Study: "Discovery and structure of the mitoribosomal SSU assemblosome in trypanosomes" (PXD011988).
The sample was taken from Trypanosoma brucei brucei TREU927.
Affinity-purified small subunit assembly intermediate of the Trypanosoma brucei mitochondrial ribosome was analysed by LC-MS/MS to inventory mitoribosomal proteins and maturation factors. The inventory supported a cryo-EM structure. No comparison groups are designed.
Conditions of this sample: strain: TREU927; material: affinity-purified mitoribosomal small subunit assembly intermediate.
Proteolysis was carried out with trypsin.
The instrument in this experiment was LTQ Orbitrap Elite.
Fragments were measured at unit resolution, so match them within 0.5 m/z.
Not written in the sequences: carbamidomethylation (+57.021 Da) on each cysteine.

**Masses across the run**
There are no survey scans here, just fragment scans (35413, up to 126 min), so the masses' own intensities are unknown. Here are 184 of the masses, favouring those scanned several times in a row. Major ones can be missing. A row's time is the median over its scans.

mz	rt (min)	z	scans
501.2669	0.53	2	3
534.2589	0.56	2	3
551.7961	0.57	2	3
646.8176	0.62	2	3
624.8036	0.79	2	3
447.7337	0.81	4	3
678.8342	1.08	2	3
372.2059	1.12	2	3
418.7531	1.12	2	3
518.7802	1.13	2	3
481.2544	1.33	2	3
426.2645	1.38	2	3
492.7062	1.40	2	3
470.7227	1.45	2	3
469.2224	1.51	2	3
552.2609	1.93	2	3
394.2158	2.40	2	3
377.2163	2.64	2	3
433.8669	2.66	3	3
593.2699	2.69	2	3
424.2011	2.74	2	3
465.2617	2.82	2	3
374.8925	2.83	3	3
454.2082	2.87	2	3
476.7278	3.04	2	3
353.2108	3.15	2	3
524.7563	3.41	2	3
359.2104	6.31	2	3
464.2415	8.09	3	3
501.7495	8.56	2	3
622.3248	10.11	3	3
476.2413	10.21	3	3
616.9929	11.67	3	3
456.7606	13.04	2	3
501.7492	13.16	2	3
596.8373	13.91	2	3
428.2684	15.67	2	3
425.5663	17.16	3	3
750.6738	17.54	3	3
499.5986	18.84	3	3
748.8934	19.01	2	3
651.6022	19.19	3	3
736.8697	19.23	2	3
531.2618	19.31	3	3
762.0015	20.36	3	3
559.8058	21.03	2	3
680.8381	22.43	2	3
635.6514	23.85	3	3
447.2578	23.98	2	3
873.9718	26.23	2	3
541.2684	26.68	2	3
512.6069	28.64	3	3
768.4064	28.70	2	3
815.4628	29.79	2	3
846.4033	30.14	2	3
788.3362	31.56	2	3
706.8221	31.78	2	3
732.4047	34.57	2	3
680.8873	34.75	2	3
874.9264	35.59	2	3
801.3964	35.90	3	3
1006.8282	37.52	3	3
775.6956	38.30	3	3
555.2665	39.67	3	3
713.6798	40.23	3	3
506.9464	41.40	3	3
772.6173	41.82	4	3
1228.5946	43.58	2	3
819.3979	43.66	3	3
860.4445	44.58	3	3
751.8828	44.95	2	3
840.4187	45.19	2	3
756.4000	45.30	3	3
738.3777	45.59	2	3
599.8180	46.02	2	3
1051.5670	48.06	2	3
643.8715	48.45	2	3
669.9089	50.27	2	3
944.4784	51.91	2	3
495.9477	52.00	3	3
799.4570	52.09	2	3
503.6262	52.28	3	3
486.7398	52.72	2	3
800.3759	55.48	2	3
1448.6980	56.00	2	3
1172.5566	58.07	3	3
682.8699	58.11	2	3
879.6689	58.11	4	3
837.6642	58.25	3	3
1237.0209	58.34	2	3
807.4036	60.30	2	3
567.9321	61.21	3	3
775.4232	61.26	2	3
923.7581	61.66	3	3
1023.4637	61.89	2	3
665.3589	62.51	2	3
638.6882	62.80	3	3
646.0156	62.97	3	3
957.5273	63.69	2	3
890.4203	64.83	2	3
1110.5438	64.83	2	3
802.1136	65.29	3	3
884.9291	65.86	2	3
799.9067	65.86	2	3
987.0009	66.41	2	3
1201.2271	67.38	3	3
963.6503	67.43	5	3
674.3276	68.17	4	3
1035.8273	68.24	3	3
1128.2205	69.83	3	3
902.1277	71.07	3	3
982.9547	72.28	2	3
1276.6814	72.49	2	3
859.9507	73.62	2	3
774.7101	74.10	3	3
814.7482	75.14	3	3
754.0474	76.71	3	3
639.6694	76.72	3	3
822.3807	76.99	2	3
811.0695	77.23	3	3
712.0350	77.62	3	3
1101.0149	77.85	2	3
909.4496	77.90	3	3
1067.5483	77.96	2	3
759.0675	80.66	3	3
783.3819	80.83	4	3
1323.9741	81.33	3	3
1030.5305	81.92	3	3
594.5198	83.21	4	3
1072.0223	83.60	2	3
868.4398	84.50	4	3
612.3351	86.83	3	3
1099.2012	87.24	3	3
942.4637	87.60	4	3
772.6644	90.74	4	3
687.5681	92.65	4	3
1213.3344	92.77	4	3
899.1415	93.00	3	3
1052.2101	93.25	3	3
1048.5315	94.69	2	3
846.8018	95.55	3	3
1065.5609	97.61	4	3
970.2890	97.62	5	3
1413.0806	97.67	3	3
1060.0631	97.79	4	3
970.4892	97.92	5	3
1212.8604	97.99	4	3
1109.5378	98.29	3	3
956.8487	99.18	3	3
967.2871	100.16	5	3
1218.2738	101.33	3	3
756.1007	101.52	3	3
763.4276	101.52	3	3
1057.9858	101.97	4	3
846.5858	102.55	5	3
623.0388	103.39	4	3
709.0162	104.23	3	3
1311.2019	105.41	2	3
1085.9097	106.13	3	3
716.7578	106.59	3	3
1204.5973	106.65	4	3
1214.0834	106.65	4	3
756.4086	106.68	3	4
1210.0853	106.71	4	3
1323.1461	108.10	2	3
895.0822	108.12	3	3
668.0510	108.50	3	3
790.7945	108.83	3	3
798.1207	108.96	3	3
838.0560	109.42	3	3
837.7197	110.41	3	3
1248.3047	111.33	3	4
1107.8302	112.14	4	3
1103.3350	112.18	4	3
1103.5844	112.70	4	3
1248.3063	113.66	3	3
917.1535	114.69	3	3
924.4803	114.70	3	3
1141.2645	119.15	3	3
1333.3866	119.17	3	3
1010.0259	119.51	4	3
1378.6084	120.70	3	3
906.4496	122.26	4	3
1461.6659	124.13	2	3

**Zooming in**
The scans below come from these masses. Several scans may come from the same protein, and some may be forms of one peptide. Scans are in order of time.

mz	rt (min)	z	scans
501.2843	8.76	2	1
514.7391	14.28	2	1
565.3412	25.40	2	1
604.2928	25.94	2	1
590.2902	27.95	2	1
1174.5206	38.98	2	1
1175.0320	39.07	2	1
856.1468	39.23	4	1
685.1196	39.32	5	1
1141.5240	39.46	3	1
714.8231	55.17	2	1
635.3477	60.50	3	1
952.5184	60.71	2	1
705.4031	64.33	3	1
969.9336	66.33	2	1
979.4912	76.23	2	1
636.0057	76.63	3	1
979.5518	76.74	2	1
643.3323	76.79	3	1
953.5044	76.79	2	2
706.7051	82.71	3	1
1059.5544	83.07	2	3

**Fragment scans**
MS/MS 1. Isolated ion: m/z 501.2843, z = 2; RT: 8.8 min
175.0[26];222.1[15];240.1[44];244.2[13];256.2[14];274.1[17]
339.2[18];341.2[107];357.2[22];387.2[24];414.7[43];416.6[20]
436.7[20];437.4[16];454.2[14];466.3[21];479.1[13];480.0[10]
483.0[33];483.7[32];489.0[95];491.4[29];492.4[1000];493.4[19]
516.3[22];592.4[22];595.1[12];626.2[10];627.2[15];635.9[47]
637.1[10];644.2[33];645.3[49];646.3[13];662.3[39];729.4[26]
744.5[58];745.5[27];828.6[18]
Candidate sequences:
  EKVEELVR	almost certain
From: Kinetoplast polyadenylation/uridylation factor 1 (10C8.390, Q587F7)
Peaks accounted for: y1 = 175.0, y3 = 387.2, y4 = 516.3, y5 = 645.3, y6 = 744.5, y7^2 = 436.7, b3 = 357.2, b2-18 = 240.1, p-18^2 = 492.4, y5 iso1 = 646.3, y6 iso1 = 745.5

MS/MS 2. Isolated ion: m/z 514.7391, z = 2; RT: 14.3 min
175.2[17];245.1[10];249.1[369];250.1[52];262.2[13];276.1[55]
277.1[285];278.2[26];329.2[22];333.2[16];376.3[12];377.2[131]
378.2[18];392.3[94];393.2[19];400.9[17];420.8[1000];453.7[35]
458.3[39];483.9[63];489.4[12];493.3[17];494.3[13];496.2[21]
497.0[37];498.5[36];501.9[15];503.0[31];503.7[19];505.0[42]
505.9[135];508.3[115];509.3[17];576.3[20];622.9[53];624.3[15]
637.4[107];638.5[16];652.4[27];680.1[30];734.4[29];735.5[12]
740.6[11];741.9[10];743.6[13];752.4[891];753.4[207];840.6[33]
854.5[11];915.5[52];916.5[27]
Candidate sequences:
  LYDEMTTR	almost certain
From: Kinetoplast polyadenylation/uridylation factor 1 (10C8.390, Q587F7)
Peaks accounted for: y2 = 276.1, y3 = 377.2, y4 = 508.3, y5 = 637.4, y6 = 752.4, y7 = 915.5, y7^2 = 458.3, b2 = 277.1, b3 = 392.3, b5 = 652.4, y6-18 = 734.4, a2 = 249.1, p-18^2 = 505.9, y3 iso1 = 378.2, b3 iso1 = 393.2, y4 iso1 = 509.3, y5 iso1 = 638.5, y7 iso1 = 916.5

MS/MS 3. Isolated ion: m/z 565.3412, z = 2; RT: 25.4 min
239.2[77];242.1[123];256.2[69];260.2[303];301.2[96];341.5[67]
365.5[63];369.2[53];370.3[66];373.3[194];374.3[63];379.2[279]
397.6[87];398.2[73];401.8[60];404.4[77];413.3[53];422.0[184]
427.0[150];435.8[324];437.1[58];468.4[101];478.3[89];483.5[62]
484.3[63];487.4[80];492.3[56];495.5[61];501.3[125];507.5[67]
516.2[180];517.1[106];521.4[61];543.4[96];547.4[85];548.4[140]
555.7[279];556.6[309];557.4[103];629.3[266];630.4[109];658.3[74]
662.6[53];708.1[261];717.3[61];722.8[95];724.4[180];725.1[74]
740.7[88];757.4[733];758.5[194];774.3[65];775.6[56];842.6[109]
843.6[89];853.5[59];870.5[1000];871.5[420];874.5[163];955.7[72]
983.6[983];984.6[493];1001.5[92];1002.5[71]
Candidate sequences:
  VREMIQLLK	almost certain
From: Kinetoplast polyadenylation/uridylation factor 1 (10C8.390, Q587F7)
Peaks accounted for: y2 = 260.2, y3 = 373.3, y4 = 501.3, y7 = 874.5, b2 = 256.2, b4 = 516.2, b5 = 629.3, b6 = 757.4, b6^2 = 379.2, b7 = 870.5, b7^2 = 435.8, b8 = 983.6, y4-17 = 484.3, b2-17 = 239.2, b7-17 = 853.5, a8 = 955.7, p-18^2 = 556.6, y3 iso1 = 374.3, b5 iso1 = 630.4, b6 iso1 = 758.5, b7 iso1 = 871.5, b8 iso1 = 984.6

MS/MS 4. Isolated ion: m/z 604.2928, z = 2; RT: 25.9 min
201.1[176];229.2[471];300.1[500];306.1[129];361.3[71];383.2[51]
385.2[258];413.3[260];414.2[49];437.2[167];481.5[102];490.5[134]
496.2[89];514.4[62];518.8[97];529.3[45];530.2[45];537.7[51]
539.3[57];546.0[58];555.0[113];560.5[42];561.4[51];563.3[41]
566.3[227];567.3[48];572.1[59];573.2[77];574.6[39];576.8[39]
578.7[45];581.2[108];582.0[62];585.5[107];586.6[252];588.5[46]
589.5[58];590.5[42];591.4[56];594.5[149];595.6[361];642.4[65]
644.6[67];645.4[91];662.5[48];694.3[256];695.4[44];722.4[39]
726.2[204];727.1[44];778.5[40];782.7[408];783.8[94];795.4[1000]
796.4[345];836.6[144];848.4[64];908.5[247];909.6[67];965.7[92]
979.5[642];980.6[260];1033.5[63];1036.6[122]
Candidate sequences:
  VEAITQEMMR	almost certain
From: Kinetoplast polyadenylation/uridylation factor 1 (10C8.390, Q587F7)
Peaks accounted for: y2 = 306.1, y3 = 437.2, y4 = 566.3, y5 = 694.3, y6 = 795.4, y7 = 908.5, y8 = 979.5, y8^2 = 490.5, y9^2 = 555.0, b2 = 229.2, b3 = 300.1, b4 = 413.3, b5 = 514.4, b6 = 642.4, b9 = 1033.5, y8-18^2 = 481.5, a2 = 201.1, a4 = 385.2, p-18^2 = 595.6, b4 iso1 = 414.2, y4 iso1 = 567.3, y5 iso1 = 695.4, y6 iso1 = 796.4, y7 iso1 = 909.6, y8 iso1 = 980.6

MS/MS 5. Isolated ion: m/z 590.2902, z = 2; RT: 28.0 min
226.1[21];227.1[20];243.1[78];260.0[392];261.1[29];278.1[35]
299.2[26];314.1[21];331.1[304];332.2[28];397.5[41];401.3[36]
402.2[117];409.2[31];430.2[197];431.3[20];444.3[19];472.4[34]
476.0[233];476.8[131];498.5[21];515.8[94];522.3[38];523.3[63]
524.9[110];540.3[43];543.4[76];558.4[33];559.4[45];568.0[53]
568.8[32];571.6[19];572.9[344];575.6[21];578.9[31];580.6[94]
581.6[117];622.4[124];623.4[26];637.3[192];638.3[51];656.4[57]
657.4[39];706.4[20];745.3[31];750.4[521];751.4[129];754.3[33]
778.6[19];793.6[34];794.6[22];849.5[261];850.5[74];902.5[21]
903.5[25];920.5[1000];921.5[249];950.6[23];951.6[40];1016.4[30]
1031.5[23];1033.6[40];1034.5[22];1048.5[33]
Candidate sequences:
  MQAVLNNMMK	almost certain
From: Kinetoplast polyadenylation/uridylation factor 1 (10C8.390, Q587F7)
Peaks accounted for: y2 = 278.1, y3 = 409.2, y4 = 523.3, y5 = 637.3, y6 = 750.4, y7 = 849.5, y8 = 920.5, y9 = 1048.5, y9^2 = 524.9, b2 = 260.0, b3 = 331.1, b4 = 430.2, b5 = 543.4, b9 = 1033.6, y8-17 = 903.5, y9-17 = 1031.5, b2-17 = 243.1, b3-17 = 314.1, b7-17 = 754.3, b9-17 = 1016.4, a4 = 402.2, p-18^2 = 581.6, b4 iso1 = 431.3, y5 iso1 = 638.3, y6 iso1 = 751.4, y7 iso1 = 850.5, y8 iso1 = 921.5, b9 iso1 = 1034.5

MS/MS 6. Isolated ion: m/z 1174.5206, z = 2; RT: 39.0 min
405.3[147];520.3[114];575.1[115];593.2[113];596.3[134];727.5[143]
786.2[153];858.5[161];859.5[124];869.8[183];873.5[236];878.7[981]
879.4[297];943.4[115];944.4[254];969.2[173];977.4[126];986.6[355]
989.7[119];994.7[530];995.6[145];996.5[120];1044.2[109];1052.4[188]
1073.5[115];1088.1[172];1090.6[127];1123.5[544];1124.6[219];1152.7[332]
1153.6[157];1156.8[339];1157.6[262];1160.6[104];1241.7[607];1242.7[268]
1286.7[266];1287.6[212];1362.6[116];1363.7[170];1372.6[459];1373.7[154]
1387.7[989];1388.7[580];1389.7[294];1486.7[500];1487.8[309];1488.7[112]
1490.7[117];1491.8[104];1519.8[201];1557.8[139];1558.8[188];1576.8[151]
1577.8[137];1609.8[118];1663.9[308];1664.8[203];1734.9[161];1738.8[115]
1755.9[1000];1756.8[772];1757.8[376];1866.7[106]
Candidate sequences:
  SSADTMPTAVTYHQMMNTYAK	almost certain
From: Kinetoplast polyadenylation/uridylation factor 1 (10C8.390, Q587F7)
Peaks accounted for: y5 = 596.3, y6 = 727.5, y7 = 858.5, y8 = 986.6, y9 = 1123.5, y10 = 1286.7, y11 = 1387.7, y12 = 1486.7, y13 = 1557.8, y15 = 1755.9, y15^2 = 878.7, y17^2 = 994.7, b6 = 593.2, b13 = 1362.6, b14 = 1490.7, b17 = 1866.7, y15-17 = 1738.8, b10-18 = 943.4, b16-18 = 1734.9, y9 iso1 = 1124.6, y10 iso1 = 1287.6, y11 iso1 = 1388.7, y12 iso1 = 1487.8, b14 iso1 = 1491.8, y15 iso1 = 1756.8

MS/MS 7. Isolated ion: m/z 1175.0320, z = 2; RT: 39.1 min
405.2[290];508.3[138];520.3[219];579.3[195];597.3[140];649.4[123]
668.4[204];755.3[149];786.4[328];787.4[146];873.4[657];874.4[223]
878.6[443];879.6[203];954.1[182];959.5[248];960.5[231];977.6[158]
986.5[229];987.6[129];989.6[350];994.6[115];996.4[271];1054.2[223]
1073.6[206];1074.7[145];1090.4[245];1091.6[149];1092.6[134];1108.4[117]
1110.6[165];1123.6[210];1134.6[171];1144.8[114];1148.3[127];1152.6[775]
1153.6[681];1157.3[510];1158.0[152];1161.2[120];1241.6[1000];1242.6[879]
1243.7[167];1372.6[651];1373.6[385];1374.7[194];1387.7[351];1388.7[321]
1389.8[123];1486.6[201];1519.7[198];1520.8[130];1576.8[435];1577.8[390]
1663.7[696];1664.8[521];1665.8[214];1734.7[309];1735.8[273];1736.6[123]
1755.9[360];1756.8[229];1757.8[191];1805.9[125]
Candidate sequences:
  SSADTMPTAVTYHQMMNTYAK via the M+1 peak	more likely than not
From: Kinetoplast polyadenylation/uridylation factor 1 (10C8.390, Q587F7), if the peptide is right
Peaks accounted for: y8 = 986.5, y9 = 1123.6, y11 = 1387.7, y12 = 1486.6, y15 = 1755.9, y15^2 = 878.6, y17^2 = 994.6, y5-17 = 579.3, b16-18 = 1734.7, y8 iso1 = 987.6, y11 iso1 = 1388.7, b16-18 iso1 = 1735.8, y15 iso1 = 1756.8

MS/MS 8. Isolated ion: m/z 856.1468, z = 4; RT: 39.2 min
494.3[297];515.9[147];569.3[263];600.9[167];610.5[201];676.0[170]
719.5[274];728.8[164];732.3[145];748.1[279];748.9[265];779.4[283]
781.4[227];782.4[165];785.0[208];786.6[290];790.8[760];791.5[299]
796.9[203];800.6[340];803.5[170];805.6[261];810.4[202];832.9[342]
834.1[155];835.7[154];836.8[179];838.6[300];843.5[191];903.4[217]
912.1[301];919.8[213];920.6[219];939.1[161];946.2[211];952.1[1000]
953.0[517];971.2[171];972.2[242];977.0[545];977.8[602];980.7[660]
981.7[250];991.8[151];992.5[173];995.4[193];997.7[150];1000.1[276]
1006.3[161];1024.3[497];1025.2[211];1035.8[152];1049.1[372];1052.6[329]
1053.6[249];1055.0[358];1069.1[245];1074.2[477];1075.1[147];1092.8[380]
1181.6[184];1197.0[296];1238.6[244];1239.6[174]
Candidate sequences:
  AMNDHPHVQTSMLHVYANHGEGSEGLDSFLK	almost certain
From: Kinetoplast polyadenylation/uridylation factor 1 (10C8.390, Q587F7)
Peaks accounted for: y4 = 494.3, y7 = 779.4, y9 = 995.4, y10 = 1052.6, y11 = 1181.6, y12 = 1238.6, y17^2 = 912.1, y18^2 = 980.7, y26^3 = 952.1, y29^3 = 1074.2, b5 = 569.3, b7 = 803.5, b9^2 = 515.9, b14^2 = 800.6, b18^2 = 1024.3, b21^3 = 790.8, b27^3 = 977.0, b29^3 = 1055.0, b19^2 or b30^3 = 1092.8, y10 iso1 = 1053.6, y12 iso1 = 1239.6

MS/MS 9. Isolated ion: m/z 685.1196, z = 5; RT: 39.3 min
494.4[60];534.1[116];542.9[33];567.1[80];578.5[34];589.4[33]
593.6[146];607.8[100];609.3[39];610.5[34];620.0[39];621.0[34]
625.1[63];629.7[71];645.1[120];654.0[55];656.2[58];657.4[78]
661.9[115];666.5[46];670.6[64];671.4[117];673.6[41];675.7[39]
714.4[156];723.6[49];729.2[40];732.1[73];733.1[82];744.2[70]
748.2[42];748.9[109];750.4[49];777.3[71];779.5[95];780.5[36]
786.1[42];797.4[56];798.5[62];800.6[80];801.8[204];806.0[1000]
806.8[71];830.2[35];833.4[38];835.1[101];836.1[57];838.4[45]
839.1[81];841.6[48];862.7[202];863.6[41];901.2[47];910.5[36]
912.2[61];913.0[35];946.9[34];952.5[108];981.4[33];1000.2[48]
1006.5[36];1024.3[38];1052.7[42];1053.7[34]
Same neutral mass as scan 8, at another charge and at about the same time. Recurring here: that scan's b14^2, y4 and y7.
Candidate sequences:
  AMNDHPHVQTSMLHVYANHGEGSEGLDSFLK	almost certain
From: Kinetoplast polyadenylation/uridylation factor 1 (10C8.390, Q587F7)
Peaks accounted for: y4 = 494.4, y5 = 609.3, y7 = 779.5, y16^2 = 862.7, b14^2 = 800.6, b17^3 = 645.1, y7 iso1 = 780.5

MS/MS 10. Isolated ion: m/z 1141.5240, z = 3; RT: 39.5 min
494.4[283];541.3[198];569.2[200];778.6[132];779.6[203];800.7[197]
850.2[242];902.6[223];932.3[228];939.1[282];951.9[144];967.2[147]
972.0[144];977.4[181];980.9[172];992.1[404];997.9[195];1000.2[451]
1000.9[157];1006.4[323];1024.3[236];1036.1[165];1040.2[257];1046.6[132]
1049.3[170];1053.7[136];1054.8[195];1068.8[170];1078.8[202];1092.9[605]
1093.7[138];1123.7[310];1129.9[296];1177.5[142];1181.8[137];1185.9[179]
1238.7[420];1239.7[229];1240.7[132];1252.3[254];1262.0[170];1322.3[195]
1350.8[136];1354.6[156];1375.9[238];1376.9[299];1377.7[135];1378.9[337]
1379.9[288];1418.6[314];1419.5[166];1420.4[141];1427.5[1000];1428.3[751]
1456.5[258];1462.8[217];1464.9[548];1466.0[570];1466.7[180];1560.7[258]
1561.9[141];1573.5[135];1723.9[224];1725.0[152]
Candidate sequences:
  AMNDHPHVQTSMLHVYAN[+0.9840]HGEGSEGLDSFLK	less likely
  AMNDHPHVQ[+0.9840]TSMLHVYANHGEGSEGLDSFLK	less likely
  AMN[+0.9840]DHPHVQTSMLHVYANHGEGSEGLDSFLK	less likely
Positional isomers that this scan does not fully resolve.
From: Kinetoplast polyadenylation/uridylation factor 1 (10C8.390, Q587F7), if the peptide is right
Peaks accounted for under the best match: y4 = 494.4, y7 = 779.6, y11 = 1181.8, y12 = 1238.7, y13 = 1375.9, y18^2 = 980.9, y25^2 = 1378.9, y26^2 = 1427.5, b5 = 569.2, b8 = 902.6, b13 = 1462.8, b14^2 = 800.7, b15^2 = 850.2, b17^2 = 967.2, b26^3 = 939.1, b27^2 = 1464.9, b28^3 = 1006.4, y23-18^2 = 1252.3, b29-18^2 = 1573.5, a5 = 541.3, b27^3 or y9-18 = 977.4, b19^2 or b30^3 = 1092.9, y12 iso1 = 1239.7

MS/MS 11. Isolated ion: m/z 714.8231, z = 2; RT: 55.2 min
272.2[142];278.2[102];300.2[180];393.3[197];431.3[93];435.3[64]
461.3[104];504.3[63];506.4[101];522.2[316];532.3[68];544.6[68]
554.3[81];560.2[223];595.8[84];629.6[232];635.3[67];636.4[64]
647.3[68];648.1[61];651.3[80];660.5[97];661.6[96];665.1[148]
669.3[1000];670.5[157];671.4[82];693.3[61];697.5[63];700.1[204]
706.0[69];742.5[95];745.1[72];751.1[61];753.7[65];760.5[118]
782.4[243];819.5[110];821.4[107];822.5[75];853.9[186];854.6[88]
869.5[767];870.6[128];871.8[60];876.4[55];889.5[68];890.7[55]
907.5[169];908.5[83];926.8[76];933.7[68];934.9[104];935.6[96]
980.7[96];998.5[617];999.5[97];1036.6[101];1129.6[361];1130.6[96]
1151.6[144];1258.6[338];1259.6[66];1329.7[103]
Candidate sequences:
  VAEMESLFEDMK	almost certain
From: Kinetoplast polyadenylation/uridylation factor 1 (10C8.390, Q587F7)
Peaks accounted for: y2 = 278.2, y3 = 393.3, y4 = 522.2, y5 = 669.3, y6 = 782.4, y7 = 869.5, y7^2 = 435.3, y8 = 998.5, y9 = 1129.6, y10 = 1258.6, y11 = 1329.7, b3 = 300.2, b4 = 431.3, b5 = 560.2, b6 = 647.3, b7 = 760.5, b8 = 907.5, b9 = 1036.6, b10 = 1151.6, y4-18 = 504.3, y5-18 = 651.3, b7-18 = 742.5, b8-18 = 889.5, a3 = 272.2, a5 = 532.3, p-18^2 = 706.0, y5 iso1 = 670.5, y7 iso1 = 870.6, b8 iso1 = 908.5, y8 iso1 = 999.5, y9 iso1 = 1130.6, y10 iso1 = 1259.6

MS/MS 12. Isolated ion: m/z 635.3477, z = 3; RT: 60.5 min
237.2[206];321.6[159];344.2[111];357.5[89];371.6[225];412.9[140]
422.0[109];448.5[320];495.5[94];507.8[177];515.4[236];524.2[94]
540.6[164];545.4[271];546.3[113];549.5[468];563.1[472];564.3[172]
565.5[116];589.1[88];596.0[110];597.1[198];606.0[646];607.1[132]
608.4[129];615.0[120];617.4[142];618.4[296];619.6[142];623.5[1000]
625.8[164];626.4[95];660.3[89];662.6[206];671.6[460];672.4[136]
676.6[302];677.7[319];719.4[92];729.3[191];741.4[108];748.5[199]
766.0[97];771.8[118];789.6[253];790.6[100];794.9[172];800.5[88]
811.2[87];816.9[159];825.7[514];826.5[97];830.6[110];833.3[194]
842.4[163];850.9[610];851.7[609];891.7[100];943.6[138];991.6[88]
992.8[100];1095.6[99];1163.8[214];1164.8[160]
Candidate sequences:
  HVPPNPVTATTILDMLGK	almost certain
From: Kinetoplast polyadenylation/uridylation factor 1 (10C8.390, Q587F7)
Peaks accounted for: y4 = 448.5, y6 = 676.6, y7 = 789.6, y9 = 991.6, y11 = 1163.8, b2 = 237.2, b5 = 545.4, b7^2 = 371.6, b8^2 = 422.0, b10^2 = 507.8, b12^2 = 615.0, b13^2 = 671.6, b15^2 = 794.9, b16^2 = 850.9, y16-18^2 = 825.7, b11-18^2 = 549.5, b12-18^2 = 606.0, b13-18^2 = 662.6, b5 iso1 = 546.3, y7 iso1 = 790.6, y11 iso1 = 1164.8

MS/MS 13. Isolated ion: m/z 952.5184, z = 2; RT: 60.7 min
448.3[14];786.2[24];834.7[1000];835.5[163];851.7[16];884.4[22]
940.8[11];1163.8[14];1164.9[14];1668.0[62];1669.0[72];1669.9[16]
Candidate sequences:
  HVPPNPVTATTILDMLGK	highly likely
From: Kinetoplast polyadenylation/uridylation factor 1 (10C8.390, Q587F7)
Peaks accounted for: y4 = 448.3, y11 = 1163.8, y15^2 = 786.2, y16 = 1668.0, y16^2 = 834.7, y17^2 = 884.4, y16 iso1 = 1669.0

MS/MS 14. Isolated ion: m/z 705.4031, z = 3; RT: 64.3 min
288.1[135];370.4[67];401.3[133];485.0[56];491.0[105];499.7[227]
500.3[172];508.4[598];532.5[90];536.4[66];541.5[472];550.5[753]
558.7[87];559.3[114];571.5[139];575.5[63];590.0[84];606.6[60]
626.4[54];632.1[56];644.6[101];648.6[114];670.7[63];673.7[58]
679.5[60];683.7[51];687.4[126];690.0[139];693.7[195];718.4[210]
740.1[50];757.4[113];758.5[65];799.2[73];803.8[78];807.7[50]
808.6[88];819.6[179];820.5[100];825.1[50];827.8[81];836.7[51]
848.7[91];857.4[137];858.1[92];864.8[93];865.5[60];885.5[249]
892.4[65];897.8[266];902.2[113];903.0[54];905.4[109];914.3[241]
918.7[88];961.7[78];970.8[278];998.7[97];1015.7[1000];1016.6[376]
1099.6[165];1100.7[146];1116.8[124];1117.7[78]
Candidate sequences:
  REEAGTLQLTPVTFAVLIR	almost certain
From: Kinetoplast polyadenylation/uridylation factor 1 (10C8.390, Q587F7)
Peaks accounted for: y2 = 288.1, y3 = 401.3, y5 = 571.5, y6 = 718.4, y7 = 819.6, y8 = 918.7, y9 = 1015.7, y9^2 = 508.4, y10 = 1116.8, y10^2 = 559.3, y12^2 = 679.5, b7 = 757.4, b8 = 885.5, b10 = 1099.6, b10^2 = 550.5, b12^2 = 648.6, b17^2 = 914.3, y11-18^2 = 606.6, b6-18 = 626.4, b9-18^2 = 491.0, b10-18^2 = 541.5, b11-18^2 = 590.0, b13-18^2 = 690.0, b15-18^2 = 799.2, b16-18^2 = 848.7, b18-18^2 = 961.7, b16^2 or a8 = 857.4, b18^2 or y18-18^2 = 970.8, b9 or y9-17 = 998.7, b7 iso1 = 758.5, y7 iso1 = 820.5, y9 iso1 = 1016.6, b10 iso1 = 1100.7, y10 iso1 = 1117.7

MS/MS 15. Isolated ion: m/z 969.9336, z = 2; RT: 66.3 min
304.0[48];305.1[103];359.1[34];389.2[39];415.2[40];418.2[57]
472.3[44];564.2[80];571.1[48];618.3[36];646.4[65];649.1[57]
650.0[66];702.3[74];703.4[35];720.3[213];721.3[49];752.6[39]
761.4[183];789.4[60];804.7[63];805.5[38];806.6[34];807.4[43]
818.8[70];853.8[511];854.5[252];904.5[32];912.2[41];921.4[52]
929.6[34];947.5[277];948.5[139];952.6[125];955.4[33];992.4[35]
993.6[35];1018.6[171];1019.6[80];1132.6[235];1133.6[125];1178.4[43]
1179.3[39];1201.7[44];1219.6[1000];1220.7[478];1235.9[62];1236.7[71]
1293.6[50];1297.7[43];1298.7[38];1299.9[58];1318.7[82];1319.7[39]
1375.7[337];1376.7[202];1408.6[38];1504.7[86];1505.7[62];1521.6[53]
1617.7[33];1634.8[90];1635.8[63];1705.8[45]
Candidate sequences:
  MGDMEGVSNAWDDLIASK	almost certain
From: Kinetoplast polyadenylation/uridylation factor 1 (10C8.390, Q587F7)
Peaks accounted for: y3 = 305.1, y4 = 418.2, y6 = 646.4, y7 = 761.4, y8 = 947.5, y9 = 1018.6, y10 = 1132.6, y11 = 1219.6, y12 = 1318.7, y13 = 1375.7, y14 = 1504.7, b3 = 304.0, b5 = 564.2, b7 = 720.3, b8 = 807.4, b9 = 921.4, b10 = 992.4, b11 = 1178.4, b12 = 1293.6, b13 = 1408.6, b14 = 1521.6, b15 = 1634.8, b16 = 1705.8, y8-18 = 929.6, y11-18 = 1201.7, b7-18 = 702.3, b8-18 = 789.4, b7-18 iso1 = 703.4, b7 iso1 = 721.3, y8 iso1 = 948.5, y9 iso1 = 1019.6, y10 iso1 = 1133.6, b11 iso1 = 1179.3, y11 iso1 = 1220.7, y12 iso1 = 1319.7, y13 iso1 = 1376.7, y14 iso1 = 1505.7

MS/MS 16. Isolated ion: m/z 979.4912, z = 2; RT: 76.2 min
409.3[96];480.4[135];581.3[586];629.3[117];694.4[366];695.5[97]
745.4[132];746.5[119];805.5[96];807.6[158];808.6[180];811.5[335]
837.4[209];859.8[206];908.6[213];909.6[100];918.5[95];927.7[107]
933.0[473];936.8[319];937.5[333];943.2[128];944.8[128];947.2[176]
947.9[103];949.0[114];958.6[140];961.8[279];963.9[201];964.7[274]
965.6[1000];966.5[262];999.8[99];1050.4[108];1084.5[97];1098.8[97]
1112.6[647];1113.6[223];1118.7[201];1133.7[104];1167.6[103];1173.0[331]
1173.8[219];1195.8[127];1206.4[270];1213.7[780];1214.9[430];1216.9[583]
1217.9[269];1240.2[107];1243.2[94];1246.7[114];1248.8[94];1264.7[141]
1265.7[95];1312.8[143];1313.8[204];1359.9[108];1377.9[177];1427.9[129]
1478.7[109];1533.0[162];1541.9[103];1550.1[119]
Candidate sequences:
  DVAMNDVTFGTLITAYAR	almost certain
From: Kinetoplast polyadenylation/uridylation factor 1 (10C8.390, Q587F7)
Peaks accounted for: y3 = 409.3, y4 = 480.4, y5 = 581.3, y6 = 694.4, y7 = 807.6, y8 = 908.6, y9 = 965.6, y10 = 1112.6, y11 = 1213.7, y12 = 1312.8, y13 = 1427.9, y14 = 1541.9, b7 = 745.4, b10 = 1050.4, b12 = 1264.7, b14 = 1478.7, b6-17 = 629.3, b12-18 = 1246.7, y6 iso1 = 695.5, y8 iso1 = 909.6, y9 iso1 = 966.5, y10 iso1 = 1113.6, y11 iso1 = 1214.9, b12 iso1 = 1265.7

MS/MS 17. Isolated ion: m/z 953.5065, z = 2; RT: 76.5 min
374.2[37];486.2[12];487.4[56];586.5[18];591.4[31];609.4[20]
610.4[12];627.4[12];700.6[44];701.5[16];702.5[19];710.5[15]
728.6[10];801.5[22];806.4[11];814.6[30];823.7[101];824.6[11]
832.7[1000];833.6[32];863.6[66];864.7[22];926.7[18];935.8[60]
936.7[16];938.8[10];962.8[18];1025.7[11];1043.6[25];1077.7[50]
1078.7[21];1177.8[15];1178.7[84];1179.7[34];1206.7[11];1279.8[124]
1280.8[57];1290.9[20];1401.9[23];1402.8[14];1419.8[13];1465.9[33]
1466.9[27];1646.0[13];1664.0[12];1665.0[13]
Candidate sequences:
  EIPTWTTDVYNVLLNK	highly likely
From: Kinetoplast polyadenylation/uridylation factor 1 (10C8.390, Q587F7)
Peaks accounted for: y3 = 374.2, y4 = 487.4, y5 = 586.5, y6 = 700.6, y7 = 863.6, y9 = 1077.7, y10 = 1178.7, y11 = 1279.8, y12 = 1465.9, y14^2 = 832.7, b5 = 627.4, b9 = 1043.6, b10 = 1206.7, b12 = 1419.8, y14-18^2 = 823.7, b5-18 = 609.4, b6-18 = 710.5, b12-18 = 1401.9, a7 = 801.5, y6 iso1 = 701.5, y7 iso1 = 864.7, y9 iso1 = 1078.7, y10 iso1 = 1179.7, y11 iso1 = 1280.8, y12 iso1 = 1466.9

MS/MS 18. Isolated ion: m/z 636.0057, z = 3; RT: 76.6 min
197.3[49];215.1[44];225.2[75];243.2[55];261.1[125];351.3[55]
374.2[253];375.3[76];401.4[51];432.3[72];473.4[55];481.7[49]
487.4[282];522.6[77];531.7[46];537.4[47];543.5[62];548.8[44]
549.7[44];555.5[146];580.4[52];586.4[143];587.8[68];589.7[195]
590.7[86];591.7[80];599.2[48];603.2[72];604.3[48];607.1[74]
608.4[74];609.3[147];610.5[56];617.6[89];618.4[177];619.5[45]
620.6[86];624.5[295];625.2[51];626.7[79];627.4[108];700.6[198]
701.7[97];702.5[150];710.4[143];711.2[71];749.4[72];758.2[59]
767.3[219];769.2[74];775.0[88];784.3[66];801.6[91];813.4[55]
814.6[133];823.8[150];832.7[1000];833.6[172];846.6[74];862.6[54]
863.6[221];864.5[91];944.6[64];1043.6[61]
The same neutral mass as scan 17, in a different charge state and at about the same time. Recurring here: scan 17's b5, b9, y3, y4, y5, y6, y7 and y14^2.
Candidate sequences:
  EIPTWTTDVYNVLLNK	almost certain
From: Kinetoplast polyadenylation/uridylation factor 1 (10C8.390, Q587F7)
Peaks accounted for: y2 = 261.1, y3 = 374.2, y4 = 487.4, y5 = 586.4, y6 = 700.6, y7 = 863.6, y10^2 = 589.7, y14^2 = 832.7, b5 = 627.4, b9 = 1043.6, b13^2 = 767.3, y7-17 = 846.6, y13-18^2 = 775.0, b2-18 = 225.2, b5-18 = 609.3, b14-18^2 = 814.6, a2 = 215.1, b12^2 or b6-18 = 710.4, y3 iso1 = 375.3, b5-18 iso1 = 610.5, y6 iso1 = 701.7, y7 iso1 = 864.5

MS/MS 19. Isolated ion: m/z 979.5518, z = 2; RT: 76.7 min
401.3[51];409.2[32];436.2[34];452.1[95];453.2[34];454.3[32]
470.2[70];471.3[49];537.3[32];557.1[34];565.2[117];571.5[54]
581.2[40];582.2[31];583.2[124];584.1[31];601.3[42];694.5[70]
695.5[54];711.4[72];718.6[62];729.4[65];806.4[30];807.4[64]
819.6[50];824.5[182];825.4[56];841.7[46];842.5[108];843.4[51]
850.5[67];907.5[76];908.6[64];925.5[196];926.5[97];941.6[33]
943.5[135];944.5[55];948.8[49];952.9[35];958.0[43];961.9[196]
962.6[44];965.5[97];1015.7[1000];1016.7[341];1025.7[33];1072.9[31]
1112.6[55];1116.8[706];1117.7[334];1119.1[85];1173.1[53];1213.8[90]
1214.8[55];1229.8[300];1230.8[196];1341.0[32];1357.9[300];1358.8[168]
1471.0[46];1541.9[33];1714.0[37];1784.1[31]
Against scan 14, this peptide measures about 156.10 Da lighter. The peaks in common include scan 14's y3, y5, y6, y7, y9 and y10. Shifted by that mass: scan 14's b7 to 601.3 (b6 here), b8 to 729.4 (b7 here), b10 to 943.5 (b9 here).
Candidate sequences:
  EEAGTLQLTPVTFAVLIR	almost certain
From: Kinetoplast polyadenylation/uridylation factor 1 (10C8.390, Q587F7)
Peaks accounted for: y3 = 401.3, y5 = 571.5, y6 = 718.6, y7 = 819.6, y9 = 1015.7, y10 = 1116.8, y11 = 1229.8, y12 = 1357.9, y13 = 1471.0, y16^2 = 850.5, b6 = 601.3, b7 = 729.4, b8 = 842.5, b9 = 943.5, b17 = 1784.1, b5-18 = 470.2, b6-18 = 583.2, b7-18 = 711.4, b8-18 = 824.5, b9-18 = 925.5, b6-18 iso1 = 584.1, b8 iso1 = 843.4, b9 iso1 = 944.5, y9 iso1 = 1016.7, y10 iso1 = 1117.7, y11 iso1 = 1230.8, y12 iso1 = 1358.8

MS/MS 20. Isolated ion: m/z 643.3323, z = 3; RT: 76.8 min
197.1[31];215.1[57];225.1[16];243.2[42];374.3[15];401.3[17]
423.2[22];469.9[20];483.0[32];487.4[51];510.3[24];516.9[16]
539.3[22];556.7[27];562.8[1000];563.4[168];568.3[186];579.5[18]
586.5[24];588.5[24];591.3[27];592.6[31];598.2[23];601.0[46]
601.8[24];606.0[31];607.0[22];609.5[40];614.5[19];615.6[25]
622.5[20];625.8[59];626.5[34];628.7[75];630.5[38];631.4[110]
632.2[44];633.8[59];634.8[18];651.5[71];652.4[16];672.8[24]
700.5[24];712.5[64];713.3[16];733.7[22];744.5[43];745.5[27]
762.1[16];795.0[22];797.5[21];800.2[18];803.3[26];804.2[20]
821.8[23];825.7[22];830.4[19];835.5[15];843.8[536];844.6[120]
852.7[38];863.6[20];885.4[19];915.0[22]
Compared with scan 17, the neutral mass is about 21.98 Da heavier. Shared peaks include scan 17's y4, y5, y6 and y7. Moved by the same mass, divided by the ion's charge: scan 17's y14^2 to 843.8.
Candidate sequences:
  EIPTWTTDVYNVLLNK with a sodium ion in place of a proton (+21.982 Da) (unlocalised)	highly likely
From: Kinetoplast polyadenylation/uridylation factor 1 (10C8.390, Q587F7)
Peaks accounted for: y4 = 487.4, y5 = 586.5, y6 = 700.5, y7 = 863.6, y10^2 = 601.0, y11^2 = 651.5, y12^2 = 744.5, y13^2 = 795.0, y14^2 = 843.8, y5-18 = 568.3, a2 = 215.1

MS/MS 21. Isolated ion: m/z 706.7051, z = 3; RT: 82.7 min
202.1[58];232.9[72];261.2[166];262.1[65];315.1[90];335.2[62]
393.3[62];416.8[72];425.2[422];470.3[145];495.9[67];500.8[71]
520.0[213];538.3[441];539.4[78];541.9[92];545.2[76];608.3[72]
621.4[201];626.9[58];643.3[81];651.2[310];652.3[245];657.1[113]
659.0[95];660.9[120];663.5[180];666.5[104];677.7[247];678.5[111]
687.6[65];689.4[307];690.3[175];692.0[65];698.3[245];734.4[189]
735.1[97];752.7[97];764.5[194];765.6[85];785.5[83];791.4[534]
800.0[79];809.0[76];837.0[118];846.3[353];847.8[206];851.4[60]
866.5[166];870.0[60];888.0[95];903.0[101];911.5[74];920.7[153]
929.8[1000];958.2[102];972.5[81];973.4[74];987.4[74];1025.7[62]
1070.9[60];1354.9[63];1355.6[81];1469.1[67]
Candidate sequences:
  LFPDTEVYNQFLLLYSR	highly likely
From: Kinetoplast polyadenylation/uridylation factor 1 (10C8.390, Q587F7)
Peaks accounted for: y3 = 425.2, y4 = 538.3, y6 = 764.5, y7 = 911.5, y10^2 = 659.0, y15^2 = 929.8, b2 = 261.2, b11^2 = 677.7, b12^2 = 734.4, b13^2 = 791.4, b14^2 = 847.8, b16^2 = 972.5, y4 iso1 = 539.4, y6 iso1 = 765.6

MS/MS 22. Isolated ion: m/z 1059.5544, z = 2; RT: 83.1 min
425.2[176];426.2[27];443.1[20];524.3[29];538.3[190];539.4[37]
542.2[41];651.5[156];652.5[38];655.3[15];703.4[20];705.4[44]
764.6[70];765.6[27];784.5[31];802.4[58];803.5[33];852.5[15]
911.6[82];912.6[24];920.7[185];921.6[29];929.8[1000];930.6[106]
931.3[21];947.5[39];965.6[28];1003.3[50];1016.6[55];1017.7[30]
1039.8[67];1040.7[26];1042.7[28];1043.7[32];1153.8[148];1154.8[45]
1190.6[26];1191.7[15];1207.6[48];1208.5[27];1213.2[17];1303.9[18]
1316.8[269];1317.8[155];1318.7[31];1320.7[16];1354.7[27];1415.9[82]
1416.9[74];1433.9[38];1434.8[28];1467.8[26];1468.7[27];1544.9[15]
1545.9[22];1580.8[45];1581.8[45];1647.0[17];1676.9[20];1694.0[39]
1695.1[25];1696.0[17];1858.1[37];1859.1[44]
Same neutral mass as scan 21, in a different charge state and at about the same time. Shared peaks include that scan's y3, y4, y6, y7 and y15^2.
Candidate sequences:
  LFPDTEVYNQFLLLYSR	highly likely
From: Kinetoplast polyadenylation/uridylation factor 1 (10C8.390, Q587F7)
Peaks accounted for: y3 = 425.2, y4 = 538.3, y5 = 651.5, y6 = 764.6, y7 = 911.6, y8 = 1039.8, y9 = 1153.8, y10 = 1316.8, y11 = 1415.9, y12 = 1544.9, y15 = 1858.1, y15^2 = 929.8, y16^2 = 1003.3, b6 = 703.4, b7 = 802.4, b8 = 965.6, b10 = 1207.6, b11 = 1354.7, b12 = 1467.8, b13 = 1580.8, b14 = 1694.0, y15-18^2 = 920.7, b7-18 = 784.5, b8-18 = 947.5, b10-17 = 1190.6, b14-17 = 1676.9, y3 iso1 = 426.2, y4 iso1 = 539.4, y5 iso1 = 652.5, y6 iso1 = 765.6, b7 iso1 = 803.5, y7 iso1 = 912.6, y8 iso1 = 1040.7, y9 iso1 = 1154.8, b10-17 iso1 = 1191.7, b10 iso1 = 1208.5, y10 iso1 = 1317.8, y11 iso1 = 1416.9, b12 iso1 = 1468.7, b13 iso1 = 1581.8, b14 iso1 = 1695.1, y15 iso1 = 1859.1

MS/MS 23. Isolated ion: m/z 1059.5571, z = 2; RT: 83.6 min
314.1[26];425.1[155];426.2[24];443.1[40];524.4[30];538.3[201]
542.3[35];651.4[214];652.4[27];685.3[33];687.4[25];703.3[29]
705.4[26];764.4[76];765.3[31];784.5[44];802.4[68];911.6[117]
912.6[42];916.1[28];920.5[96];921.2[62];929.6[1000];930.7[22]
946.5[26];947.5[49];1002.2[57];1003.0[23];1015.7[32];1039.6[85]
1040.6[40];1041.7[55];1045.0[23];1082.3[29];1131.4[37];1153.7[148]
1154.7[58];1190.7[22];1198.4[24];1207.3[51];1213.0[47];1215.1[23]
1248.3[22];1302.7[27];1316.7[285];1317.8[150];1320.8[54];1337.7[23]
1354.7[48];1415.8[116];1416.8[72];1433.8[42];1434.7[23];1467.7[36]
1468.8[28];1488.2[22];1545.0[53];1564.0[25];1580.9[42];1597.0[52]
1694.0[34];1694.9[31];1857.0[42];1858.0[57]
Same precursor as scan 22. The peaks in common include that scan's y7, y8, y9, y10, y11, y12, y15 and y15^2.
Candidate sequences:
  LFPDTEVYNQFLLLYSR	highly likely
From: Kinetoplast polyadenylation/uridylation factor 1 (10C8.390, Q587F7)
Peaks accounted for: y3 = 425.1, y4 = 538.3, y5 = 651.4, y7 = 911.6, y8 = 1039.6, y9 = 1153.7, y10 = 1316.7, y11 = 1415.8, y12 = 1545.0, y15 = 1858.0, y15^2 = 929.6, b6 = 703.3, b7 = 802.4, b11 = 1354.7, b12 = 1467.7, b13 = 1580.9, b14 = 1694.0, b15 = 1857.0, y15-18^2 = 920.5, b6-18 = 685.3, b7-18 = 784.5, b8-18 = 947.5, b10-17 = 1190.7, b11-17 = 1337.7, b13-17 = 1564.0, y3 iso1 = 426.2, y5 iso1 = 652.4, y7 iso1 = 912.6, y8 iso1 = 1040.6, y9 iso1 = 1154.7, y10 iso1 = 1317.8, y11 iso1 = 1416.8, b12 iso1 = 1468.8, b14 iso1 = 1694.9

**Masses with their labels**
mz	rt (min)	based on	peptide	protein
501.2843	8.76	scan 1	EKVEELVR	10C8.390
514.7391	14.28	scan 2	LYDEMTTR	10C8.390
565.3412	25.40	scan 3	VREMIQLLK	10C8.390
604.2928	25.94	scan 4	VEAITQEMMR	10C8.390
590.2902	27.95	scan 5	MQAVLNNMMK	10C8.390
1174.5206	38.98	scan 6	SSADTMPTAVTYHQMMNTYAK	10C8.390
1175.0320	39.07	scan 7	SSADTMPTAVTYHQMMNTYAK via the M+1 peak (uncertain)	10C8.390, if the peptide is right
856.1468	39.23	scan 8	AMNDHPHVQTSMLHVYANHGEGSEGLDSFLK	10C8.390
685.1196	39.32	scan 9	AMNDHPHVQTSMLHVYANHGEGSEGLDSFLK	10C8.390
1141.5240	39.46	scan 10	AMNDHPHVQTSMLHVYAN[+0.9840]HGEGSEGLDSFLK (only a guess)	10C8.390, if the peptide is right
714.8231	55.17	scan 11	VAEMESLFEDMK	10C8.390
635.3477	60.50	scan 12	HVPPNPVTATTILDMLGK	10C8.390
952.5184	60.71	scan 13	HVPPNPVTATTILDMLGK	10C8.390
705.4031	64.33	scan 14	REEAGTLQLTPVTFAVLIR	10C8.390
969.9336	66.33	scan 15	MGDMEGVSNAWDDLIASK	10C8.390
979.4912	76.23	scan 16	DVAMNDVTFGTLITAYAR	10C8.390
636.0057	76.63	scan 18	EIPTWTTDVYNVLLNK	10C8.390
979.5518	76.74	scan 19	EEAGTLQLTPVTFAVLIR	10C8.390
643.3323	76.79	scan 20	EIPTWTTDVYNVLLNK plus a sodium ion in place of a proton (+21.982 Da), site not determined	10C8.390
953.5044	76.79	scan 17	EIPTWTTDVYNVLLNK	10C8.390
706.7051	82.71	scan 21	LFPDTEVYNQFLLLYSR	10C8.390
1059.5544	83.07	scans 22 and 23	LFPDTEVYNQFLLLYSR	10C8.390

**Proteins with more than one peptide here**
- Scans 1, 2, 3, 4, 5, 6, 8, 9, 11, 12, 13, 14, 15, 16, 17, 18, 19, 20, 21, 22 and 23: 15 peptides of Kinetoplast polyadenylation/uridylation factor 1 (10C8.390, Q587F7). These scans cover residues 454-461, 486-514, 534-580, 588-595, 601-618, 625-633, 654-688, 695-722 and 726-758 of its 1003 residues. Scans 7 and 10 may belong here too.